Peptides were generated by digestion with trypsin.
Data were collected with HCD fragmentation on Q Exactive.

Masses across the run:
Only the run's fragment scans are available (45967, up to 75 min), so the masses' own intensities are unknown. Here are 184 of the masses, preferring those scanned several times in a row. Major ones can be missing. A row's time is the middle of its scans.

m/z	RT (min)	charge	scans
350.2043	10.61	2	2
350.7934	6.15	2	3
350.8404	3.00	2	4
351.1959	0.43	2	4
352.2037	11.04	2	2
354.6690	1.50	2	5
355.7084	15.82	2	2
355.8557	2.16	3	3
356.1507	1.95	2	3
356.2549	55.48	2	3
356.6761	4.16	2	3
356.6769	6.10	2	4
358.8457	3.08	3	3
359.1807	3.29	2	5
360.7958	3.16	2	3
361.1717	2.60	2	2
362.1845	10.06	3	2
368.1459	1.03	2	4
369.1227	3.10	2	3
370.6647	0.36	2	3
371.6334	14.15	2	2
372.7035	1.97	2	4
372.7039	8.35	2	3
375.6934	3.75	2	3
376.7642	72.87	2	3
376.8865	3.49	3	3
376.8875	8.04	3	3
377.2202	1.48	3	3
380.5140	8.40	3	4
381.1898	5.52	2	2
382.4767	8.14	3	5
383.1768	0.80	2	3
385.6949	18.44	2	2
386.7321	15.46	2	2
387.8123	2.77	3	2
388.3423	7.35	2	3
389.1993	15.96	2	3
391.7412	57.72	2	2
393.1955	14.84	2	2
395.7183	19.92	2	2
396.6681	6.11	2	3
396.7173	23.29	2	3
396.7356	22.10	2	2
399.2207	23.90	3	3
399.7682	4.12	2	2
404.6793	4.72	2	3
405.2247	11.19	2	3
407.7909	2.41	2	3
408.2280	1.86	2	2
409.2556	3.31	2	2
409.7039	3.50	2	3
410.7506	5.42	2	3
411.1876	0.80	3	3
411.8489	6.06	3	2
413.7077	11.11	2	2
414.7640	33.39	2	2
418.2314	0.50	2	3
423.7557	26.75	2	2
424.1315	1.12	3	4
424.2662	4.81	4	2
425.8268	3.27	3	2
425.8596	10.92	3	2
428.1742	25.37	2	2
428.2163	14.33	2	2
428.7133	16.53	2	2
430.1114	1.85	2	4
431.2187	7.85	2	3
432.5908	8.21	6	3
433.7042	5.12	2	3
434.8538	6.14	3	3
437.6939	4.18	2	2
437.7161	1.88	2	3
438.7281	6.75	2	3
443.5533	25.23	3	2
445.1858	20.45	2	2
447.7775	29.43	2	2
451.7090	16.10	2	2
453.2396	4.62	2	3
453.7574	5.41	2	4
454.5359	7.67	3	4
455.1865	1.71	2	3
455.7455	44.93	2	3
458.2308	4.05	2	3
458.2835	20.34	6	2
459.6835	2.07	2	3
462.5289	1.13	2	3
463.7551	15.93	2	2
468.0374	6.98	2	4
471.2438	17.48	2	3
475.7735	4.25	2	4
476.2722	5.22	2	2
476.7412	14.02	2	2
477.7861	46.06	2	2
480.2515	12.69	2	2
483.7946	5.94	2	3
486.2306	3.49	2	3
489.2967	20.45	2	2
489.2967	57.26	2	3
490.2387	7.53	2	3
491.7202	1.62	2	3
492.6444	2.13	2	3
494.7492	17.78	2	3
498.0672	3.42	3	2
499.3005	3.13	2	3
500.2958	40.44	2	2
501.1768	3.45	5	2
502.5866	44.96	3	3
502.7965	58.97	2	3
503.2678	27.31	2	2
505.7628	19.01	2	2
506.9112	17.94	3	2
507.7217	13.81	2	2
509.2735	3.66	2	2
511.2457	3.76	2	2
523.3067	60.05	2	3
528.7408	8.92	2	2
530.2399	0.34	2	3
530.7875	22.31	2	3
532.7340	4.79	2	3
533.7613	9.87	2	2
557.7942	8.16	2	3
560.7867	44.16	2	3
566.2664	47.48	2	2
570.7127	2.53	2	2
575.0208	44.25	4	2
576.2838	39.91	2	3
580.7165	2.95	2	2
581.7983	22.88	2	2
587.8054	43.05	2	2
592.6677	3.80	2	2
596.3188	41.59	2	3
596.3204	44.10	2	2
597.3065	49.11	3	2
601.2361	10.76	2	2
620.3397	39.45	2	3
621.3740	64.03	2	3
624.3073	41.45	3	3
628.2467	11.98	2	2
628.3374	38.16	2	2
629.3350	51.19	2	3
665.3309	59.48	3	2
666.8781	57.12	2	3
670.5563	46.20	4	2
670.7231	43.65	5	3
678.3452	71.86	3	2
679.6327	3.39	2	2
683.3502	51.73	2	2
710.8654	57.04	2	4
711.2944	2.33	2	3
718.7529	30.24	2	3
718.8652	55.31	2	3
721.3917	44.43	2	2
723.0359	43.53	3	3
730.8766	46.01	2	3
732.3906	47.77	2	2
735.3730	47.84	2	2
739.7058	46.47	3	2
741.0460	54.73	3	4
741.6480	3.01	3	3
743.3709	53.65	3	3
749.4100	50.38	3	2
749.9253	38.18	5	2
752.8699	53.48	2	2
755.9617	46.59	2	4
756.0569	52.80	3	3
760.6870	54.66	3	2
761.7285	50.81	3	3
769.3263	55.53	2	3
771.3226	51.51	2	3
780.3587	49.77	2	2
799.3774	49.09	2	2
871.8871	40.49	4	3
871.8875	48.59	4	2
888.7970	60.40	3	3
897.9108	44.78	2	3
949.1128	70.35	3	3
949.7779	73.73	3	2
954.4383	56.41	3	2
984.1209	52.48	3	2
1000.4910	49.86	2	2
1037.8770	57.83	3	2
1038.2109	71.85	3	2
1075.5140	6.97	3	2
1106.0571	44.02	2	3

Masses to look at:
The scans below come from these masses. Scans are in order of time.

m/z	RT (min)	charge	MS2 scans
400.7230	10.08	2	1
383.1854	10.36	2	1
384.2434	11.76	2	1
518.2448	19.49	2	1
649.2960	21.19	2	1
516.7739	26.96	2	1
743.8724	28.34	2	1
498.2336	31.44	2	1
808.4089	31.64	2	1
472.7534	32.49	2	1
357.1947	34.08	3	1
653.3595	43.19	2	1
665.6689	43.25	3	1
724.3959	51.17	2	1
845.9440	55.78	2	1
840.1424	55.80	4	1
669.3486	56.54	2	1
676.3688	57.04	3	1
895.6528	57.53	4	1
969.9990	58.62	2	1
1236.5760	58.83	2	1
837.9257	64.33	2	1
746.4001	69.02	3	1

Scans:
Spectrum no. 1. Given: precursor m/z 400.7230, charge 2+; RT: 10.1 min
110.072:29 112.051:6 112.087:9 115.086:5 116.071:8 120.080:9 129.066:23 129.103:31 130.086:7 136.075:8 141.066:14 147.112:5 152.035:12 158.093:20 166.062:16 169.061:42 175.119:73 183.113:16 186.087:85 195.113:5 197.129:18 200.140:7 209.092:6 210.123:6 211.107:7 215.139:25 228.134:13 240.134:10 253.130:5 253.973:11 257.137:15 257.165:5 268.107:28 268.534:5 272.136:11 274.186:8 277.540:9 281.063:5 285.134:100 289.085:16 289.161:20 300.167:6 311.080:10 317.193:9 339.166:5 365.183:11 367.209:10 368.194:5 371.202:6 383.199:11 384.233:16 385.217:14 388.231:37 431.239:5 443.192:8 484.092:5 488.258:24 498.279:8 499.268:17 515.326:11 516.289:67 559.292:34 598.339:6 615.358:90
Peak assignments:
175.119 y1 +R
289.161 y2 +N
388.231 y3 +V
516.289 y4 +Q
615.358 y5 +V
186.087 b2 +GQ
272.136 y2-NH3
371.202 y3-NH3
498.279 y4-H2O
499.268 y4-NH3
169.061 b2-NH3
158.093 a2
200.140 QV-CO internal
228.134 QV internal
112.087 imm(R-NH3)
Leading candidate: GQVQVNR
Probability: 0.98

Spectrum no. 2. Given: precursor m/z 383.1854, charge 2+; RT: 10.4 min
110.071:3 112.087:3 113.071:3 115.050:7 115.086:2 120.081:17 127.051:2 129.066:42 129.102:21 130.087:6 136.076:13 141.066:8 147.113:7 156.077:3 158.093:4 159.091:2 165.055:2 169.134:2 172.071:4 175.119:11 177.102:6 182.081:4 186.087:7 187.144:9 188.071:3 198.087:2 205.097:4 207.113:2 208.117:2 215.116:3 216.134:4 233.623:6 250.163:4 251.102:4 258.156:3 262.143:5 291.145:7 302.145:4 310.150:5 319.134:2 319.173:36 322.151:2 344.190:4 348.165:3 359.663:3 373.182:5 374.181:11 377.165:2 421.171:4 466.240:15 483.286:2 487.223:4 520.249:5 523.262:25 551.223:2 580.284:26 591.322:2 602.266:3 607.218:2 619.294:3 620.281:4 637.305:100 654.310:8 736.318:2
Peak assignments:
175.119 y1 +R
523.262 y4 +NFS
580.284 y5 +G
637.305 y6 +G
186.087 b2 +QG
619.294 y6-H2O
620.281 y6-NH3
310.150 y6-H2O++
158.093 a2
215.116 a3
374.181 parent-H2O++
115.050 GG internal
172.071 GN internal
112.087 imm(R-NH3)
120.081 imm(F)
Leading candidate: QGGNFSR
Probability: 0.65

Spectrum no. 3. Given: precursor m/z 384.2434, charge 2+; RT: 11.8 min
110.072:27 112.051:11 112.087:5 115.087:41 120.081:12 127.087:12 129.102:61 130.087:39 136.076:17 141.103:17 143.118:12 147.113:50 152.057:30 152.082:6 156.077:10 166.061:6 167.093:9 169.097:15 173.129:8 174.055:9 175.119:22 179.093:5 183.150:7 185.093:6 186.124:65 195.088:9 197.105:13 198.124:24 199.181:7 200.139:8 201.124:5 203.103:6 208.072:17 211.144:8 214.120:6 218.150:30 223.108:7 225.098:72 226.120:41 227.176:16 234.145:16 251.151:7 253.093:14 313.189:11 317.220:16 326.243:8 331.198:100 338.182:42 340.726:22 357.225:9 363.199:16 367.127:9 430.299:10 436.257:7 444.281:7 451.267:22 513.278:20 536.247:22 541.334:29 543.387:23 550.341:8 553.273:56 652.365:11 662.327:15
Peak assignments:
147.113 y1 +K
218.150 y2 +A
317.220 y3 +V
430.299 y4 +L
543.387 y5 +L
340.726 y6++ +H
225.098 b2 +SH
338.182 b3 +L
451.267 b4 +L
550.341 b5 +V
129.102 y1-H2O
130.087 y1-NH3
200.139 y2-H2O
201.124 y2-NH3
197.105 a2
326.243 LLV internal
110.072 imm(H)
Leading candidate: SHLLVAK
Probability: 0.95

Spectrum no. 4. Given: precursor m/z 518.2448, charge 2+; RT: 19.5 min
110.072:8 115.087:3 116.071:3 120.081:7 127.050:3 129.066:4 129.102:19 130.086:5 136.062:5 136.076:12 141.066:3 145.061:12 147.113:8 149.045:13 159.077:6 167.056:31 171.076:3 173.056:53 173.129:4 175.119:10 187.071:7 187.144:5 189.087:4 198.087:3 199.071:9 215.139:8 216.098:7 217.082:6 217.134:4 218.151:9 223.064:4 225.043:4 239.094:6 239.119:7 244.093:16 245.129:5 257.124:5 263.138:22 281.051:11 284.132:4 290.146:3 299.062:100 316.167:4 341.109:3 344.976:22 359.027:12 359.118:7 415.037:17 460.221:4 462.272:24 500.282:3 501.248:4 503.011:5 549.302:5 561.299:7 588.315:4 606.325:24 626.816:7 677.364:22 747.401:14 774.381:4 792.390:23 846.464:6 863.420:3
Peak assignments:
147.113 y1 +K
218.151 y2 +A
462.272 y4 +PF
549.302 y5 +S
606.325 y6 +G
677.364 y7 +A
792.390 y8 +D
863.420 y9 +A
173.056 b2 +DG
244.093 b3 +A
359.118 b4 +D
129.102 y1-H2O
130.086 y1-NH3
588.315 y6-H2O
774.381 y8-H2O
341.109 b4-H2O
145.061 a2
216.098 a3
316.167 PFA internal
120.081 imm(F)
Leading candidate: DGADAGSPFAK
Probability: 0.99

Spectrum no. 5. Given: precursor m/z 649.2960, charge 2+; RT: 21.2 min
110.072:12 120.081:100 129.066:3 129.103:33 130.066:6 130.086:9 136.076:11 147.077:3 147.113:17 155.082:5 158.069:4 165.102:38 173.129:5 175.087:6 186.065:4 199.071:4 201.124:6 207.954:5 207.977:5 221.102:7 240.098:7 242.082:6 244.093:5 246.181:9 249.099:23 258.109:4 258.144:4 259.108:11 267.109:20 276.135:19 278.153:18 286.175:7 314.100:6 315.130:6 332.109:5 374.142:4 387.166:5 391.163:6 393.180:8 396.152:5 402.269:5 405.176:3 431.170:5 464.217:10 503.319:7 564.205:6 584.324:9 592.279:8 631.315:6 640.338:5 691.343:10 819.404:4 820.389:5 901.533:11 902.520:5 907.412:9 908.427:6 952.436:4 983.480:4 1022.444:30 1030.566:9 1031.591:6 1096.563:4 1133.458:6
Peak assignments:
147.113 y1 +K
278.153 y2 +M
393.180 y3 +D
464.217 y4 +A
592.279 y5 +Q
691.343 y6 +V
820.389 y7 +E
907.412 y8 +S
1022.444 y9 +D
276.135 b2 +FQ
391.163 b3 +D
129.103 y1-H2O
130.086 y1-NH3
259.108 b2-NH3
1133.458 b10-H2O
244.093 QD internal
314.100 DSE-H2O internal
315.130 QAD internal
332.109 DSE internal
120.081 imm(F)
Leading candidate: FQDSEVQADMK
Probability: 0.99
Probably co-isolated: EHEGEIVTGVVK (2+, m/z 648.85): y2 246.181, b2 267.109, b3 396.152, y4 402.269, y5 503.319, y9 901.533, b9 952.436

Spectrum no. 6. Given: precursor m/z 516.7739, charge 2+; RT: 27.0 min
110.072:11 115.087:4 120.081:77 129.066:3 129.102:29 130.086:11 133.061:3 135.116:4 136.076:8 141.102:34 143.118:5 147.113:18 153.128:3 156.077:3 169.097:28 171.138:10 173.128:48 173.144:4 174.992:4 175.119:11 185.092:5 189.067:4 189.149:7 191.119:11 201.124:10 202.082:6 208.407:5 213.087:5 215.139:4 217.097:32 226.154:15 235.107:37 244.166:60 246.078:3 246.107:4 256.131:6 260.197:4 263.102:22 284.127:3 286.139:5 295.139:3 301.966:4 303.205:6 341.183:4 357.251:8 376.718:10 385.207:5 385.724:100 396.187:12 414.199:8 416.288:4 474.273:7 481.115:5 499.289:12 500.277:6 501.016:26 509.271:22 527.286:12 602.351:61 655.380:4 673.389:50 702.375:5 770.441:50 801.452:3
Peak assignments:
147.113 y1 +K
244.166 y2 +P
357.251 y3 +L
602.351 y6 +SGT
673.389 y7 +A
770.441 y8 +P
385.724 y8++
263.102 b2 +FD
129.102 y1-H2O
130.086 y1-NH3
226.154 y2-H2O
655.380 y7-H2O
376.718 y8-H2O++
235.107 a2
141.102 PA-CO internal
169.097 PA internal
185.092 DP-CO internal
213.087 DP internal
215.139 TL internal
246.107 SGT internal
256.131 PAS internal
284.127 DPA internal
414.199 PASGT internal
527.286 PASGTL internal
120.081 imm(F)
Leading candidate: FDPASGTLPK
Probability: 0.99

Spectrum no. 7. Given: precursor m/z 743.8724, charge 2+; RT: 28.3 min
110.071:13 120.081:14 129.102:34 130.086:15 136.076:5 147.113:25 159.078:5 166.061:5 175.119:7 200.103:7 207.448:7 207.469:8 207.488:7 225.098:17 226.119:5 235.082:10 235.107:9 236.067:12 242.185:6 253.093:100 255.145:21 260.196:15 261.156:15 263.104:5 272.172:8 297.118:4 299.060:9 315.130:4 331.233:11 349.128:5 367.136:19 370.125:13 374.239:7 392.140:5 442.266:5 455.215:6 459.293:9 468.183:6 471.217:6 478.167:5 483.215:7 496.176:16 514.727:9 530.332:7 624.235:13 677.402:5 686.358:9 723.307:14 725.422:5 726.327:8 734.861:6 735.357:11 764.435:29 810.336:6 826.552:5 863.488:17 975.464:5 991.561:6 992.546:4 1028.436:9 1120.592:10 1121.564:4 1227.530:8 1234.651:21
Peak assignments:
147.113 y1 +K
260.196 y2 +I
331.233 y3 +A
459.293 y4 +Q
530.332 y5 +A
677.402 y6 +F
764.435 y7 +S
863.488 y8 +V
991.561 y9 +Q
1120.592 y10 +E
1234.651 y11 +N
686.358 y12++ +H
253.093 b2 +DH
367.136 b3 +N
496.176 b4 +E
624.235 b5 +Q
723.307 b6 +V
810.336 b7 +S
1028.436 b9 +FA
514.727 b9++
1227.530 b11 +QA
129.102 y1-H2O
130.086 y1-NH3
242.185 y2-H2O
442.266 y4-NH3
235.082 b2-H2O
349.128 b3-H2O
478.167 b4-H2O
225.098 a2
468.183 a4
734.861 parent-H2O++
735.357 parent-NH3++
200.103 AQ internal
235.107 SF internal
471.217 NEQV internal
110.071 imm(H)
120.081 imm(F)
Leading candidate: DHNEQVSFAQAIK
Probability: 0.99

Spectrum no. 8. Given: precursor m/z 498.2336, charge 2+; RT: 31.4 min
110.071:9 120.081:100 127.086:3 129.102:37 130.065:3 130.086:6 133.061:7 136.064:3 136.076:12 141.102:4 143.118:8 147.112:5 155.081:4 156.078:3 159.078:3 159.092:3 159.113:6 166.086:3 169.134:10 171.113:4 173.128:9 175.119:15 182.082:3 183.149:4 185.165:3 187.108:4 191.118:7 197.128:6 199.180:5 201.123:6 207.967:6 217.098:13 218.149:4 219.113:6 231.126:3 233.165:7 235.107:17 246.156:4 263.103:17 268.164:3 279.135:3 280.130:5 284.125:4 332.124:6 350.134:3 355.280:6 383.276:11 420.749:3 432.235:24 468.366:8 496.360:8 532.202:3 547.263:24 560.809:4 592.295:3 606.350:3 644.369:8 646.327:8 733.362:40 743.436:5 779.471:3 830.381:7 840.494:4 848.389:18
Peak assignments:
175.119 y1 +R
246.156 y2 +A
432.235 y3 +W
547.263 y4 +D
646.327 y5 +V
733.362 y6 +S
848.389 y7 +D
263.103 b2 +FD
350.134 b3 +S
830.381 y7-H2O
332.124 b3-H2O
235.107 a2
159.113 SV-CO internal
187.108 SV internal
120.081 imm(F)
159.092 imm(W)
Leading candidate: FDSVDWAR
Probability: 0.99

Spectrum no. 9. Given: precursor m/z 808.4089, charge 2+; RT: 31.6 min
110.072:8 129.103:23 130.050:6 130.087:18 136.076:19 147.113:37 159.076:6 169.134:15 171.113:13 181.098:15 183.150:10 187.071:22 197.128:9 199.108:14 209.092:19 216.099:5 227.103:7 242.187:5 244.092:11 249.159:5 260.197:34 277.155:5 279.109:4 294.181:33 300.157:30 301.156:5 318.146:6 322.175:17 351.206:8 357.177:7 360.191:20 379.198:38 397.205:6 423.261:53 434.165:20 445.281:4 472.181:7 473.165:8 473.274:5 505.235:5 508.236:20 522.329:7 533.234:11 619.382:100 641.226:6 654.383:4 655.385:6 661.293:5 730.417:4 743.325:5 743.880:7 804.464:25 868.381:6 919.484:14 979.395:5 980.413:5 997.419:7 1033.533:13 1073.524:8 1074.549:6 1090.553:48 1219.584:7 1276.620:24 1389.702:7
Peak assignments:
147.113 y1 +K
260.197 y2 +L
423.261 y3 +Y
522.329 y4 +V
619.382 y5 +P
804.464 y7 +GQ
919.484 y8 +D
1033.533 y9 +N
1090.553 y10 +G
1219.584 y11 +E
1276.620 y12 +G
1389.702 y13 +L
743.880 y14++ +P
227.103 b2 +EP
397.205 b4 +LG
997.419 b10
129.103 y1-H2O
130.087 y1-NH3
242.187 y2-H2O
730.417 y6-NH3
1073.524 y10-NH3
209.092 b2-H2O
322.175 b3-H2O
379.198 b4-H2O
508.236 b5-H2O
199.108 a2
159.076 GE-CO internal
169.134 PV-CO internal
171.113 LG internal
187.071 GE internal
197.128 PV internal
244.092 GEG internal
249.159 YL-CO internal
277.155 YL internal
300.157 LGE internal
357.177 LGEG internal
360.191 PVY internal
473.274 PVYL internal
136.076 imm(Y)
Leading candidate: EPLGEGNDGQPVYLK
Probability: 0.99

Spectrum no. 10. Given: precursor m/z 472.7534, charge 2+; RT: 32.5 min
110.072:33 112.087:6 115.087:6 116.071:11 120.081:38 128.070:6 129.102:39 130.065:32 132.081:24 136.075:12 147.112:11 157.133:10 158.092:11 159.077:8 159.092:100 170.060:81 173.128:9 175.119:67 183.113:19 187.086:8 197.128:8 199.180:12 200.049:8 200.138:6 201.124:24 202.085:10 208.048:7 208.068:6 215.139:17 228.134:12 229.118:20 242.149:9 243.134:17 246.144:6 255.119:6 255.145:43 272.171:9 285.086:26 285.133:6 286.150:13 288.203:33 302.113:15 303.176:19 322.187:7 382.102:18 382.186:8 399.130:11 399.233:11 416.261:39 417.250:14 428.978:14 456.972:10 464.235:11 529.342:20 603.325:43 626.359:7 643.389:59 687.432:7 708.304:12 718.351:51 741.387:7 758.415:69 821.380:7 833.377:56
Peak assignments:
175.119 y1 +R
303.176 y2 +Q
416.261 y3 +L
529.342 y4 +I
643.389 y5 +N
758.415 y6 +D
302.113 b2 +WD
158.092 y1-NH3
286.150 y2-NH3
399.233 y3-NH3
626.359 y5-NH3
741.387 y6-NH3
399.130 b3-NH3
464.235 parent-NH3++
112.087 imm(R-NH3)
159.092 imm(W)
Leading candidate: WDNILQR
Probability: 0.99

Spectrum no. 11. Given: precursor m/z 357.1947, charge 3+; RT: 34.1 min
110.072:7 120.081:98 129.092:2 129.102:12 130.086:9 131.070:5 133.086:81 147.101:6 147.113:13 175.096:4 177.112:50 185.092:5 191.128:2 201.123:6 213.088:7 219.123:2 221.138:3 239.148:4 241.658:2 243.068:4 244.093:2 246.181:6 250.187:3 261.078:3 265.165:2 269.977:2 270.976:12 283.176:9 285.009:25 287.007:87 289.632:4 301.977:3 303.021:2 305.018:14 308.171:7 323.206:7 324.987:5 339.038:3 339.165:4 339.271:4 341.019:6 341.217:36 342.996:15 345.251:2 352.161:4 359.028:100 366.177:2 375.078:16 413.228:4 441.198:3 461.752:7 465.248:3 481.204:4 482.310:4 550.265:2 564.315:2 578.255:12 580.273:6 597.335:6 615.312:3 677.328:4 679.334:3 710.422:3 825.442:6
Peak assignments:
147.113 y1 +K
246.181 y2 +V
345.251 y3 +V
482.310 y4 +H
241.658 y4++
597.335 y5 +N(+0.98)
710.422 y6 +L
825.442 y7 +D
413.228 y7++
461.752 y8++ +P
308.171 y8+++
129.102 y1-H2O
130.086 y1-NH3
352.161 N(+0.98)HV internal
366.177 LN(+0.98)H internal
441.198 PDLN(+0.98) internal
465.248 LN(+0.98)HV internal
481.204 DLN(+0.98)H internal
578.255 PDLN(+0.98)H internal
677.328 PDLN(+0.98)HV internal
110.072 imm(H)
120.081 imm(F)
Leading candidate: FPDLN(+0.98)HVVK
Probability: 0.99

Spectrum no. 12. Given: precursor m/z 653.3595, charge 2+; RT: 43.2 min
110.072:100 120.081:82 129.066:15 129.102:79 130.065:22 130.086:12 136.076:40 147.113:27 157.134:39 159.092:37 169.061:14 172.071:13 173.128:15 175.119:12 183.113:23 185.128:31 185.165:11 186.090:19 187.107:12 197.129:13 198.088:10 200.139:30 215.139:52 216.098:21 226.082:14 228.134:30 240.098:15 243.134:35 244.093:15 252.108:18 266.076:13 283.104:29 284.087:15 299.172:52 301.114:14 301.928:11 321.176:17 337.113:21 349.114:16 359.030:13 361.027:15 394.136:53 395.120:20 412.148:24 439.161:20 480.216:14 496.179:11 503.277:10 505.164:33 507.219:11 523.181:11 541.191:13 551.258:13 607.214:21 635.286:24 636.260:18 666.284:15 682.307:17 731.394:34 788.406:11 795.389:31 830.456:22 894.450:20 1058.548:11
Peak assignments:
147.113 y1 +K
321.176 y3 +SS
682.307 y6 +DM(+15.99)V
795.389 y7 +L
894.450 y8 +V
185.128 b2 +AL
299.172 b3 +N
129.102 y1-H2O
130.086 y1-NH3
731.394 y7-CH4SO
830.456 y8-CH4SO
157.134 a2
Leading candidate: ALNLVLDM(+15.99)VSSK
Probability: 0.95

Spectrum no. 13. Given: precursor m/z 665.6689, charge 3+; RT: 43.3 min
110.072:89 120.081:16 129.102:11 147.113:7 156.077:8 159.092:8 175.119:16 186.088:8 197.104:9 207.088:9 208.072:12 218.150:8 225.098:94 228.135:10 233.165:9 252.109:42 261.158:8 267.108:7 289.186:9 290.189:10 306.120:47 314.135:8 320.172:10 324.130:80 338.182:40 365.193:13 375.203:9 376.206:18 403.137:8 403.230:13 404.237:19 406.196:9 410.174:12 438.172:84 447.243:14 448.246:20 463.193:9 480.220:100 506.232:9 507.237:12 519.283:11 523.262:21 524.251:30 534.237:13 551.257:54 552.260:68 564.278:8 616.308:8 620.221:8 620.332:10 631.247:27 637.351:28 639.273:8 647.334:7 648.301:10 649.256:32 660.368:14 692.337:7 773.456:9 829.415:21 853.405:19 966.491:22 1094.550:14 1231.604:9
Peak assignments:
175.119 y1 +R
524.251 y4 +FSD
639.273 y5 +D
853.405 y7 +TI
966.491 y8 +L
1094.550 y9 +Q
1231.604 y10 +H
616.308 y10++
829.415 y14++
225.098 b2 +SH
338.182 b3 +L
564.278 b5 +PE
506.232 y4-H2O
207.088 b2-H2O
320.172 b3-H2O
197.104 a2
314.135 PES internal
692.337 PESLHQ internal
110.072 imm(H)
120.081 imm(F)
Leading candidate: SHLPESLHQLTIDFSDR
Probability: 0.99

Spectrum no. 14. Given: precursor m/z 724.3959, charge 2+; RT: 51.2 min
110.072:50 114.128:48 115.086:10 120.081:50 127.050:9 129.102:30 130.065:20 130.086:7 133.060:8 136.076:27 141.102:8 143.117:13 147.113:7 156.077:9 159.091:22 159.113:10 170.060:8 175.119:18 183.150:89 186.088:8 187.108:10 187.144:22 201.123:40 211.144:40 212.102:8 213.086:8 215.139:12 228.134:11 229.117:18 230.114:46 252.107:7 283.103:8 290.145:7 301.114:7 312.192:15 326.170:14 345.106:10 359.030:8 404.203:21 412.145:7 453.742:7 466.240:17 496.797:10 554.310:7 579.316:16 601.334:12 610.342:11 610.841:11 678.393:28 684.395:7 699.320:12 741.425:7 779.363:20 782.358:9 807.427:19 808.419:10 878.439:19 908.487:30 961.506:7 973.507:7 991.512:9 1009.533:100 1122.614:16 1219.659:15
Peak assignments:
175.119 y1 +R
466.240 y3 +YQ
579.316 y4 +L
678.393 y5 +V
807.427 y6 +E
908.487 y7 +T
1009.533 y8 +T
1122.614 y9 +I
1219.659 y10 +P
610.342 y10++
229.117 b2 +DL
326.170 b3 +P
991.512 y8-H2O
601.334 y10-H2O++
201.123 a2
312.192 PIT internal
136.076 imm(Y)
610.841 y10++ M+1
Leading candidate: DLPITTEVLYQR
Probability: 0.99

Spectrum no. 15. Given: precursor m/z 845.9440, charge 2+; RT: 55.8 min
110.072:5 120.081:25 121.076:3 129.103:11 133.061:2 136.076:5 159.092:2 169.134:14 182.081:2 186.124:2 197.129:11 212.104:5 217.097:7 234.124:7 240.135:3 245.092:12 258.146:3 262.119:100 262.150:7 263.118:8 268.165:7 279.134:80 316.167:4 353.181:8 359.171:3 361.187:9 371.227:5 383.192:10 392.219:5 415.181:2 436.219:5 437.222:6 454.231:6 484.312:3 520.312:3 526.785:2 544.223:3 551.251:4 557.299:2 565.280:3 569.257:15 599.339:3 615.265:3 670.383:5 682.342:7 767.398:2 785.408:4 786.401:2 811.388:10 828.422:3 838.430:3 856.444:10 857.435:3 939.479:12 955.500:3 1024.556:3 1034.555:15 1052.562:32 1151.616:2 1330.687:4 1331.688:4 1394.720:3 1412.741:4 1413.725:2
Peak assignments:
182.081 y1 +Y
279.134 y2 +P
392.219 y3 +L
520.312 y4 +K
1330.687 y12
262.119 b2 +FN
361.187 b3 +V
1412.741 b13
245.092 b2-NH3
1394.720 b13-H2O
234.124 a2
169.134 VP-CO internal
197.129 VP internal
240.135 EK-H2O internal
258.146 EK internal
268.165 PVA internal
371.227 IEK internal
383.192 PVAD internal
415.181 DADI internal
454.231 PVADA internal
484.312 IEKL internal
569.257 PVADAD internal
120.081 imm(F)
136.076 imm(Y)
1331.688 y12 M+1
Leading candidate: FNVPVADADIEKLPY
Probability: 0.99

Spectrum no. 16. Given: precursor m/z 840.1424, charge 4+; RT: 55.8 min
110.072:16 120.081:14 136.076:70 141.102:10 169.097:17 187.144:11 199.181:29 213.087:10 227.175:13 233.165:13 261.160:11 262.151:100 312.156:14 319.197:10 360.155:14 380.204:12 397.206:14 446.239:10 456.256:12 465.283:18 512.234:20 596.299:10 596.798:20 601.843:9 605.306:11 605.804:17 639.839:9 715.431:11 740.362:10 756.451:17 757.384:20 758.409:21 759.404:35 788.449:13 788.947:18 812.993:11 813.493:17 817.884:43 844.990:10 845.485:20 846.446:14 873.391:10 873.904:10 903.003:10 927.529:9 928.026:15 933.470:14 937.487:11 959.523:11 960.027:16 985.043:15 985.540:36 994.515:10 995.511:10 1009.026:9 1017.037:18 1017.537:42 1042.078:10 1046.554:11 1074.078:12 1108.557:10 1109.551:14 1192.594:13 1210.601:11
Peak assignments:
319.197 y3 +TAK
456.256 y4 +H
817.884 y13++
261.160 b2 +IF
446.239 b4 +AN
757.384 b7 +PDV
873.391 y14-H2O++
740.362 b7-NH3
233.165 a2
312.156 PDV internal
360.155 PFD internal
397.206 PALD internal
512.234 PALDD internal
110.072 imm(H)
120.081 imm(F)
136.076 imm(Y)
Leading candidate: IFANPDVPALDDYYEPFDYDYQHLHTAK
Probability: 0.60

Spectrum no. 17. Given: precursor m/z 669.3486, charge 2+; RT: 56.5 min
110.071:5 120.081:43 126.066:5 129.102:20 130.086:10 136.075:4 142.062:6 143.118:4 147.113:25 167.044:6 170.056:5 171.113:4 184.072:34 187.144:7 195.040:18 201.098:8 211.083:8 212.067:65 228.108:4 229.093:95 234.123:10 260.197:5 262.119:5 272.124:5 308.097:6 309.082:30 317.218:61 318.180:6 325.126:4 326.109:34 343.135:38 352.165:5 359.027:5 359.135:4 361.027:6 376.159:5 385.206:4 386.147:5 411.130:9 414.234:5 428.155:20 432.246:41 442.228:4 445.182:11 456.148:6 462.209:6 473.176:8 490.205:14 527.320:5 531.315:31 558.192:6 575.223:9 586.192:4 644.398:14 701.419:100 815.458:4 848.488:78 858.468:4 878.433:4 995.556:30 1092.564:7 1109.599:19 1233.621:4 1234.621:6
Peak assignments:
147.113 y1 +K
260.197 y2 +L
317.218 y3 +G
432.246 y4 +D
531.315 y5 +V
644.398 y6 +L
701.419 y7 +G
848.488 y8 +F
995.556 y9 +F
1109.599 y10 +N
229.093 b2 +NN
343.135 b3 +N
490.205 b4 +F
129.102 y1-H2O
130.086 y1-NH3
414.234 y4-H2O
1092.564 y10-NH3
211.083 b2-H2O
212.067 b2-NH3
325.126 b3-H2O
326.109 b3-NH3
473.176 b4-NH3
201.098 a2
462.209 a4
143.118 GL-CO internal
171.113 GL internal
234.123 NF-CO internal
262.119 NF internal
272.124 VDG internal
318.180 FGL internal
352.165 FFG internal
376.159 NNF internal
385.206 GLVD internal
120.081 imm(F)
Leading candidate: NNNFFGLVDGLK
Probability: 0.99

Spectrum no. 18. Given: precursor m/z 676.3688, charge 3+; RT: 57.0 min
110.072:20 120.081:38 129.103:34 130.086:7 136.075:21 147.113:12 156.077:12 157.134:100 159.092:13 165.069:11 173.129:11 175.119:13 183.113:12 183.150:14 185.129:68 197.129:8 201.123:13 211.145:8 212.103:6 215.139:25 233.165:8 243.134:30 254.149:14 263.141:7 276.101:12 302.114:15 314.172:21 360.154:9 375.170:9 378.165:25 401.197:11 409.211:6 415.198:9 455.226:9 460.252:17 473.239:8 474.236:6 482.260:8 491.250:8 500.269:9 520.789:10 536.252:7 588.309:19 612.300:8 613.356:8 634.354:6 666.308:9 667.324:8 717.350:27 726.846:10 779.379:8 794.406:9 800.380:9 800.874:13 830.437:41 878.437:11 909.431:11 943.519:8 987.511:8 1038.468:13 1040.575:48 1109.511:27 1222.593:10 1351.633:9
Peak assignments:
175.119 y1 +R
460.252 y4 +GVE
588.309 y5 +Q
717.350 y6 +E
830.437 y7 +L
943.519 y8 +L
1040.575 y9 +P
520.789 y9++
201.123 b2 +IS
613.356 b6
987.511 b9 +VM(+15.99)Q
183.113 b2-H2O
254.149 b3-H2O
173.129 a2
314.172 ALE internal
375.170 VM(+15.99)Q internal
474.236 VVM(+15.99)Q internal
Leading candidate: ISALEVVM(+15.99)QPLLEQGVER
Probability: 0.99

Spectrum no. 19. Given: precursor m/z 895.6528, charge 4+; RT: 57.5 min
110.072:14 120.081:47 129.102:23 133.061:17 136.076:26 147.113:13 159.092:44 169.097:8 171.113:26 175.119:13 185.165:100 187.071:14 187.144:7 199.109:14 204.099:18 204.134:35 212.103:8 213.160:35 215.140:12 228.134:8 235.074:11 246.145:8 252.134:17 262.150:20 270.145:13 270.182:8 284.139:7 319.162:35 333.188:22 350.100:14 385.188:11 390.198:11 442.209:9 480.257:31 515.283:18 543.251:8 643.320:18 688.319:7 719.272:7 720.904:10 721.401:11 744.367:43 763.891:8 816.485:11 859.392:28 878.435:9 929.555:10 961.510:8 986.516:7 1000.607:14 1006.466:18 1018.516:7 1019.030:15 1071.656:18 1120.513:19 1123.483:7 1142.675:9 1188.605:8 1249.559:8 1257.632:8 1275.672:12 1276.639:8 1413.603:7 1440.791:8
Peak assignments: none
Leading candidate: unassigned

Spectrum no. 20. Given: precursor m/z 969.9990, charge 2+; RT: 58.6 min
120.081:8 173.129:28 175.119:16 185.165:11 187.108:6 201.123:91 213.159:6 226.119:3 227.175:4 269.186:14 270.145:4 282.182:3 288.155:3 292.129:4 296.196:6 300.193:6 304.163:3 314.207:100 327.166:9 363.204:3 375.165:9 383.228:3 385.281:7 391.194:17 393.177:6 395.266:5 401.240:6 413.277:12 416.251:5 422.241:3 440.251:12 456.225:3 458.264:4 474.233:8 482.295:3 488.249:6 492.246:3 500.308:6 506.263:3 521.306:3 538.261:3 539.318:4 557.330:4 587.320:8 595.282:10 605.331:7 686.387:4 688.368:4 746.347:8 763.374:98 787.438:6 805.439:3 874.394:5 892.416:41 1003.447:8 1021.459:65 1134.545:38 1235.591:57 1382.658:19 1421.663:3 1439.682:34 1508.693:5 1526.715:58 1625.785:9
Peak assignments:
175.119 y1 +R
304.163 y2 +E
391.194 y3 +S
538.261 y4 +F
595.282 y5 +G
763.374 y7 +PA
892.416 y8 +E
1021.459 y9 +E
1134.545 y10 +I
1235.591 y11 +T
1382.658 y12 +F
1439.682 y13 +G
1526.715 y14 +S
1625.785 y15 +V
201.123 b2 +SL
314.207 b3 +L
413.277 b4 +V
500.308 b5 +S
557.330 b6 +G
805.439 b8 +FT
746.347 y7-NH3
1003.447 y9-H2O
1421.663 y13-H2O
1508.693 y14-H2O
296.196 b3-H2O
395.266 b4-H2O
482.295 b5-H2O
539.318 b6-H2O
686.387 b7-H2O
787.438 b8-H2O
173.129 a2
385.281 a4
185.165 LV-CO internal
187.108 VS internal
213.159 LV internal
226.119 PAG internal
227.175 LL internal
282.182 LVS-H2O internal
292.129 SGF internal
300.193 LVS internal
393.177 SGFT internal
120.081 imm(F)
Leading candidate: SLLVSGFTIEEPAGFSER
Probability: 0.99

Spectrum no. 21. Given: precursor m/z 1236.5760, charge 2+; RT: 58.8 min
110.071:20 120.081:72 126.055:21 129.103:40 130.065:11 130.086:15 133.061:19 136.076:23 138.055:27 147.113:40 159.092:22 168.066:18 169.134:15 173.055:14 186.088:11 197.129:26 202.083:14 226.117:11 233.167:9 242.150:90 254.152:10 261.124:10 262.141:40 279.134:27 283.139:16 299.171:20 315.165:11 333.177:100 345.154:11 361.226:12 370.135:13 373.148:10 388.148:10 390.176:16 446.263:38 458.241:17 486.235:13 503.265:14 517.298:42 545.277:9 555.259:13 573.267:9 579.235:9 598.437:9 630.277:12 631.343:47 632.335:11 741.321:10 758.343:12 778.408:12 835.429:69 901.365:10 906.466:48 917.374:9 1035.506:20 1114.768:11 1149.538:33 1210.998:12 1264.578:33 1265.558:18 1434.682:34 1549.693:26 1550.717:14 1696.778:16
Peak assignments:
147.113 y1 +K
262.141 y2 +D
333.177 y3 +A
446.263 y4 +I
517.298 y5 +A
631.343 y6 +N
778.408 y7 +F
835.429 y8 +G
906.466 y9 +A
1035.506 y10 +E
1149.538 y11 +N
1264.578 y12 +D
1434.682 y14 +GL
1549.693 y15 +D
1696.778 y16 +F
242.150 b3 +GAL
503.265 b5 +FN
129.103 y1-H2O
130.086 y1-NH3
315.165 y3-H2O
486.235 b5-NH3
573.267 b6-NH3
630.277 b7-NH3
758.343 b8-H2O
173.055 DG internal
186.088 NA internal
202.083 NS internal
299.171 NAI internal
388.148 NSGE internal
390.176 AGFN internal
120.081 imm(F)
Leading candidate: GALFNSGEFDGLDNEAGFNAIADK
Probability: 0.99

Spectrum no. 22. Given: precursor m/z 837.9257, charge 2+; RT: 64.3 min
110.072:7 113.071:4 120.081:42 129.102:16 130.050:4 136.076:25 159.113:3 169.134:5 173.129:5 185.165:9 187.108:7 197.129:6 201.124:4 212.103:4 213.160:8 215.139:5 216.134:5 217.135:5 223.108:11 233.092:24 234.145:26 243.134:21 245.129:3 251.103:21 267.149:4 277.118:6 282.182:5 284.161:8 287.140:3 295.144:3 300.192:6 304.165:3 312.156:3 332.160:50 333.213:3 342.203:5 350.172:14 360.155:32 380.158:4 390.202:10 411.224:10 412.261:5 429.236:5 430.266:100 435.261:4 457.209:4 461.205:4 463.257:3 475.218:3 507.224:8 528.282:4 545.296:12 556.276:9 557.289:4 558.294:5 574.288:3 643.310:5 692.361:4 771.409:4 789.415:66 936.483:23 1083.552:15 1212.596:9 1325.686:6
Peak assignments:
234.145 y2 +SK
333.213 y3 +V
430.266 y4 +P
545.296 y5 +D
692.361 y6 +F
789.415 y7 +P
936.483 y8 +F
1083.552 y9 +F
1212.596 y10 +E
1325.686 y11 +L
251.103 b2 +YS
350.172 b3 +V
463.257 b4 +L
129.102 y1-H2O
216.134 y2-H2O
771.409 y7-H2O
233.092 b2-H2O
332.160 b3-H2O
574.288 b5-H2O
223.108 a2
435.261 a4
159.113 SV-CO internal
169.134 PV-CO internal
185.165 VL-CO internal
187.108 SV internal
197.129 PV internal
213.160 VL internal
215.139 LE-CO internal
217.135 FP-CO internal
243.134 LE internal
245.129 FP internal
267.149 FF-CO internal
277.118 EF internal
282.182 SVL-H2O internal
284.161 PVS internal
295.144 FF internal
300.192 SVL internal
312.156 DPV internal
342.203 VLE internal
360.155 PFD internal
390.202 LEF internal
429.236 SVLE internal
457.209 PFDP internal
507.224 FPFD internal
556.276 PFDPV internal
643.310 PFDPVS internal
120.081 imm(F)
136.076 imm(Y)
Leading candidate: YSVLEFFPFDPVSK
Probability: 0.99

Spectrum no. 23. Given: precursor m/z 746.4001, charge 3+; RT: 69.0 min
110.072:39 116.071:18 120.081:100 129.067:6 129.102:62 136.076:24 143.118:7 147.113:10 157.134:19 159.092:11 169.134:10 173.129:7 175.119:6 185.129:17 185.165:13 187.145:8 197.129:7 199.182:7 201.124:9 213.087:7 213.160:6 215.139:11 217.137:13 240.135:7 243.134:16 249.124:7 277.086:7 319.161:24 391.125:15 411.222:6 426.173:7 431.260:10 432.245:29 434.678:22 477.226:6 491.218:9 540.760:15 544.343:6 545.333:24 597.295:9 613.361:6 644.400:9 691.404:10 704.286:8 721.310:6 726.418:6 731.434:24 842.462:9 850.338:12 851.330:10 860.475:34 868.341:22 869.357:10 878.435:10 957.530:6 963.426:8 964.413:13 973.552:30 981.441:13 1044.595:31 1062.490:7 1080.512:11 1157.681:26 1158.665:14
Peak assignments:
147.113 y1 +K
319.161 y3 +GD
432.245 y4 +L
545.333 y5 +L
644.400 y6 +V
731.434 y7 +S
860.475 y8 +E
973.552 y9 +L
1044.595 y10 +A
1157.681 y11 +I
721.310 b6
868.341 b7 +M(+15.99)
981.441 b8 +I
1080.512 b9 +V
129.102 y1-H2O
842.462 y8-H2O
213.087 b2-NH3
704.286 b6-NH3
850.338 b7-H2O
851.330 b7-NH3
963.426 b8-H2O
964.413 b8-NH3
1062.490 b9-H2O
157.134 IA-CO internal
185.129 IA internal
185.165 IV-CO internal
213.160 IV internal
215.139 LE-CO internal
243.134 LE internal
249.124 TF internal
277.086 EM(+15.99) internal
120.081 imm(F)
Leading candidate: QTTFNEM(+15.99)IVIALESVLLGDK
Probability: 0.99

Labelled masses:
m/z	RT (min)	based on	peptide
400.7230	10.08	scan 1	GQVQVNR
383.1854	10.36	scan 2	QGGNFSR (uncertain)
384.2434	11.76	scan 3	SHLLVAK
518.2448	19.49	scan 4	DGADAGSPFAK
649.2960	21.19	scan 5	FQDSEVQADMK
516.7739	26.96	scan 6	FDPASGTLPK
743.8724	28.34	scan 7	DHNEQVSFAQAIK
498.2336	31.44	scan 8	FDSVDWAR
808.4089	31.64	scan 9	EPLGEGNDGQPVYLK
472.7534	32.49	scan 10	WDNILQR
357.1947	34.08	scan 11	FPDLN(+0.98)HVVK
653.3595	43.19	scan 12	ALNLVLDM(+15.99)VSSK
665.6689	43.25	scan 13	SHLPESLHQLTIDFSDR
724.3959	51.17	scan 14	DLPITTEVLYQR
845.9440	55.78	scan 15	FNVPVADADIEKLPY
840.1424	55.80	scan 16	IFANPDVPALDDYYEPFDYDYQHLHTAK (uncertain)
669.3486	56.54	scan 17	NNNFFGLVDGLK
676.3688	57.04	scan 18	ISALEVVM(+15.99)QPLLEQGVER
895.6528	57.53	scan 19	no label
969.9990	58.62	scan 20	SLLVSGFTIEEPAGFSER
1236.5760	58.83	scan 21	GALFNSGEFDGLDNEAGFNAIADK
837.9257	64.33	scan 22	YSVLEFFPFDPVSK
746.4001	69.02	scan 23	QTTFNEM(+15.99)IVIALESVLLGDK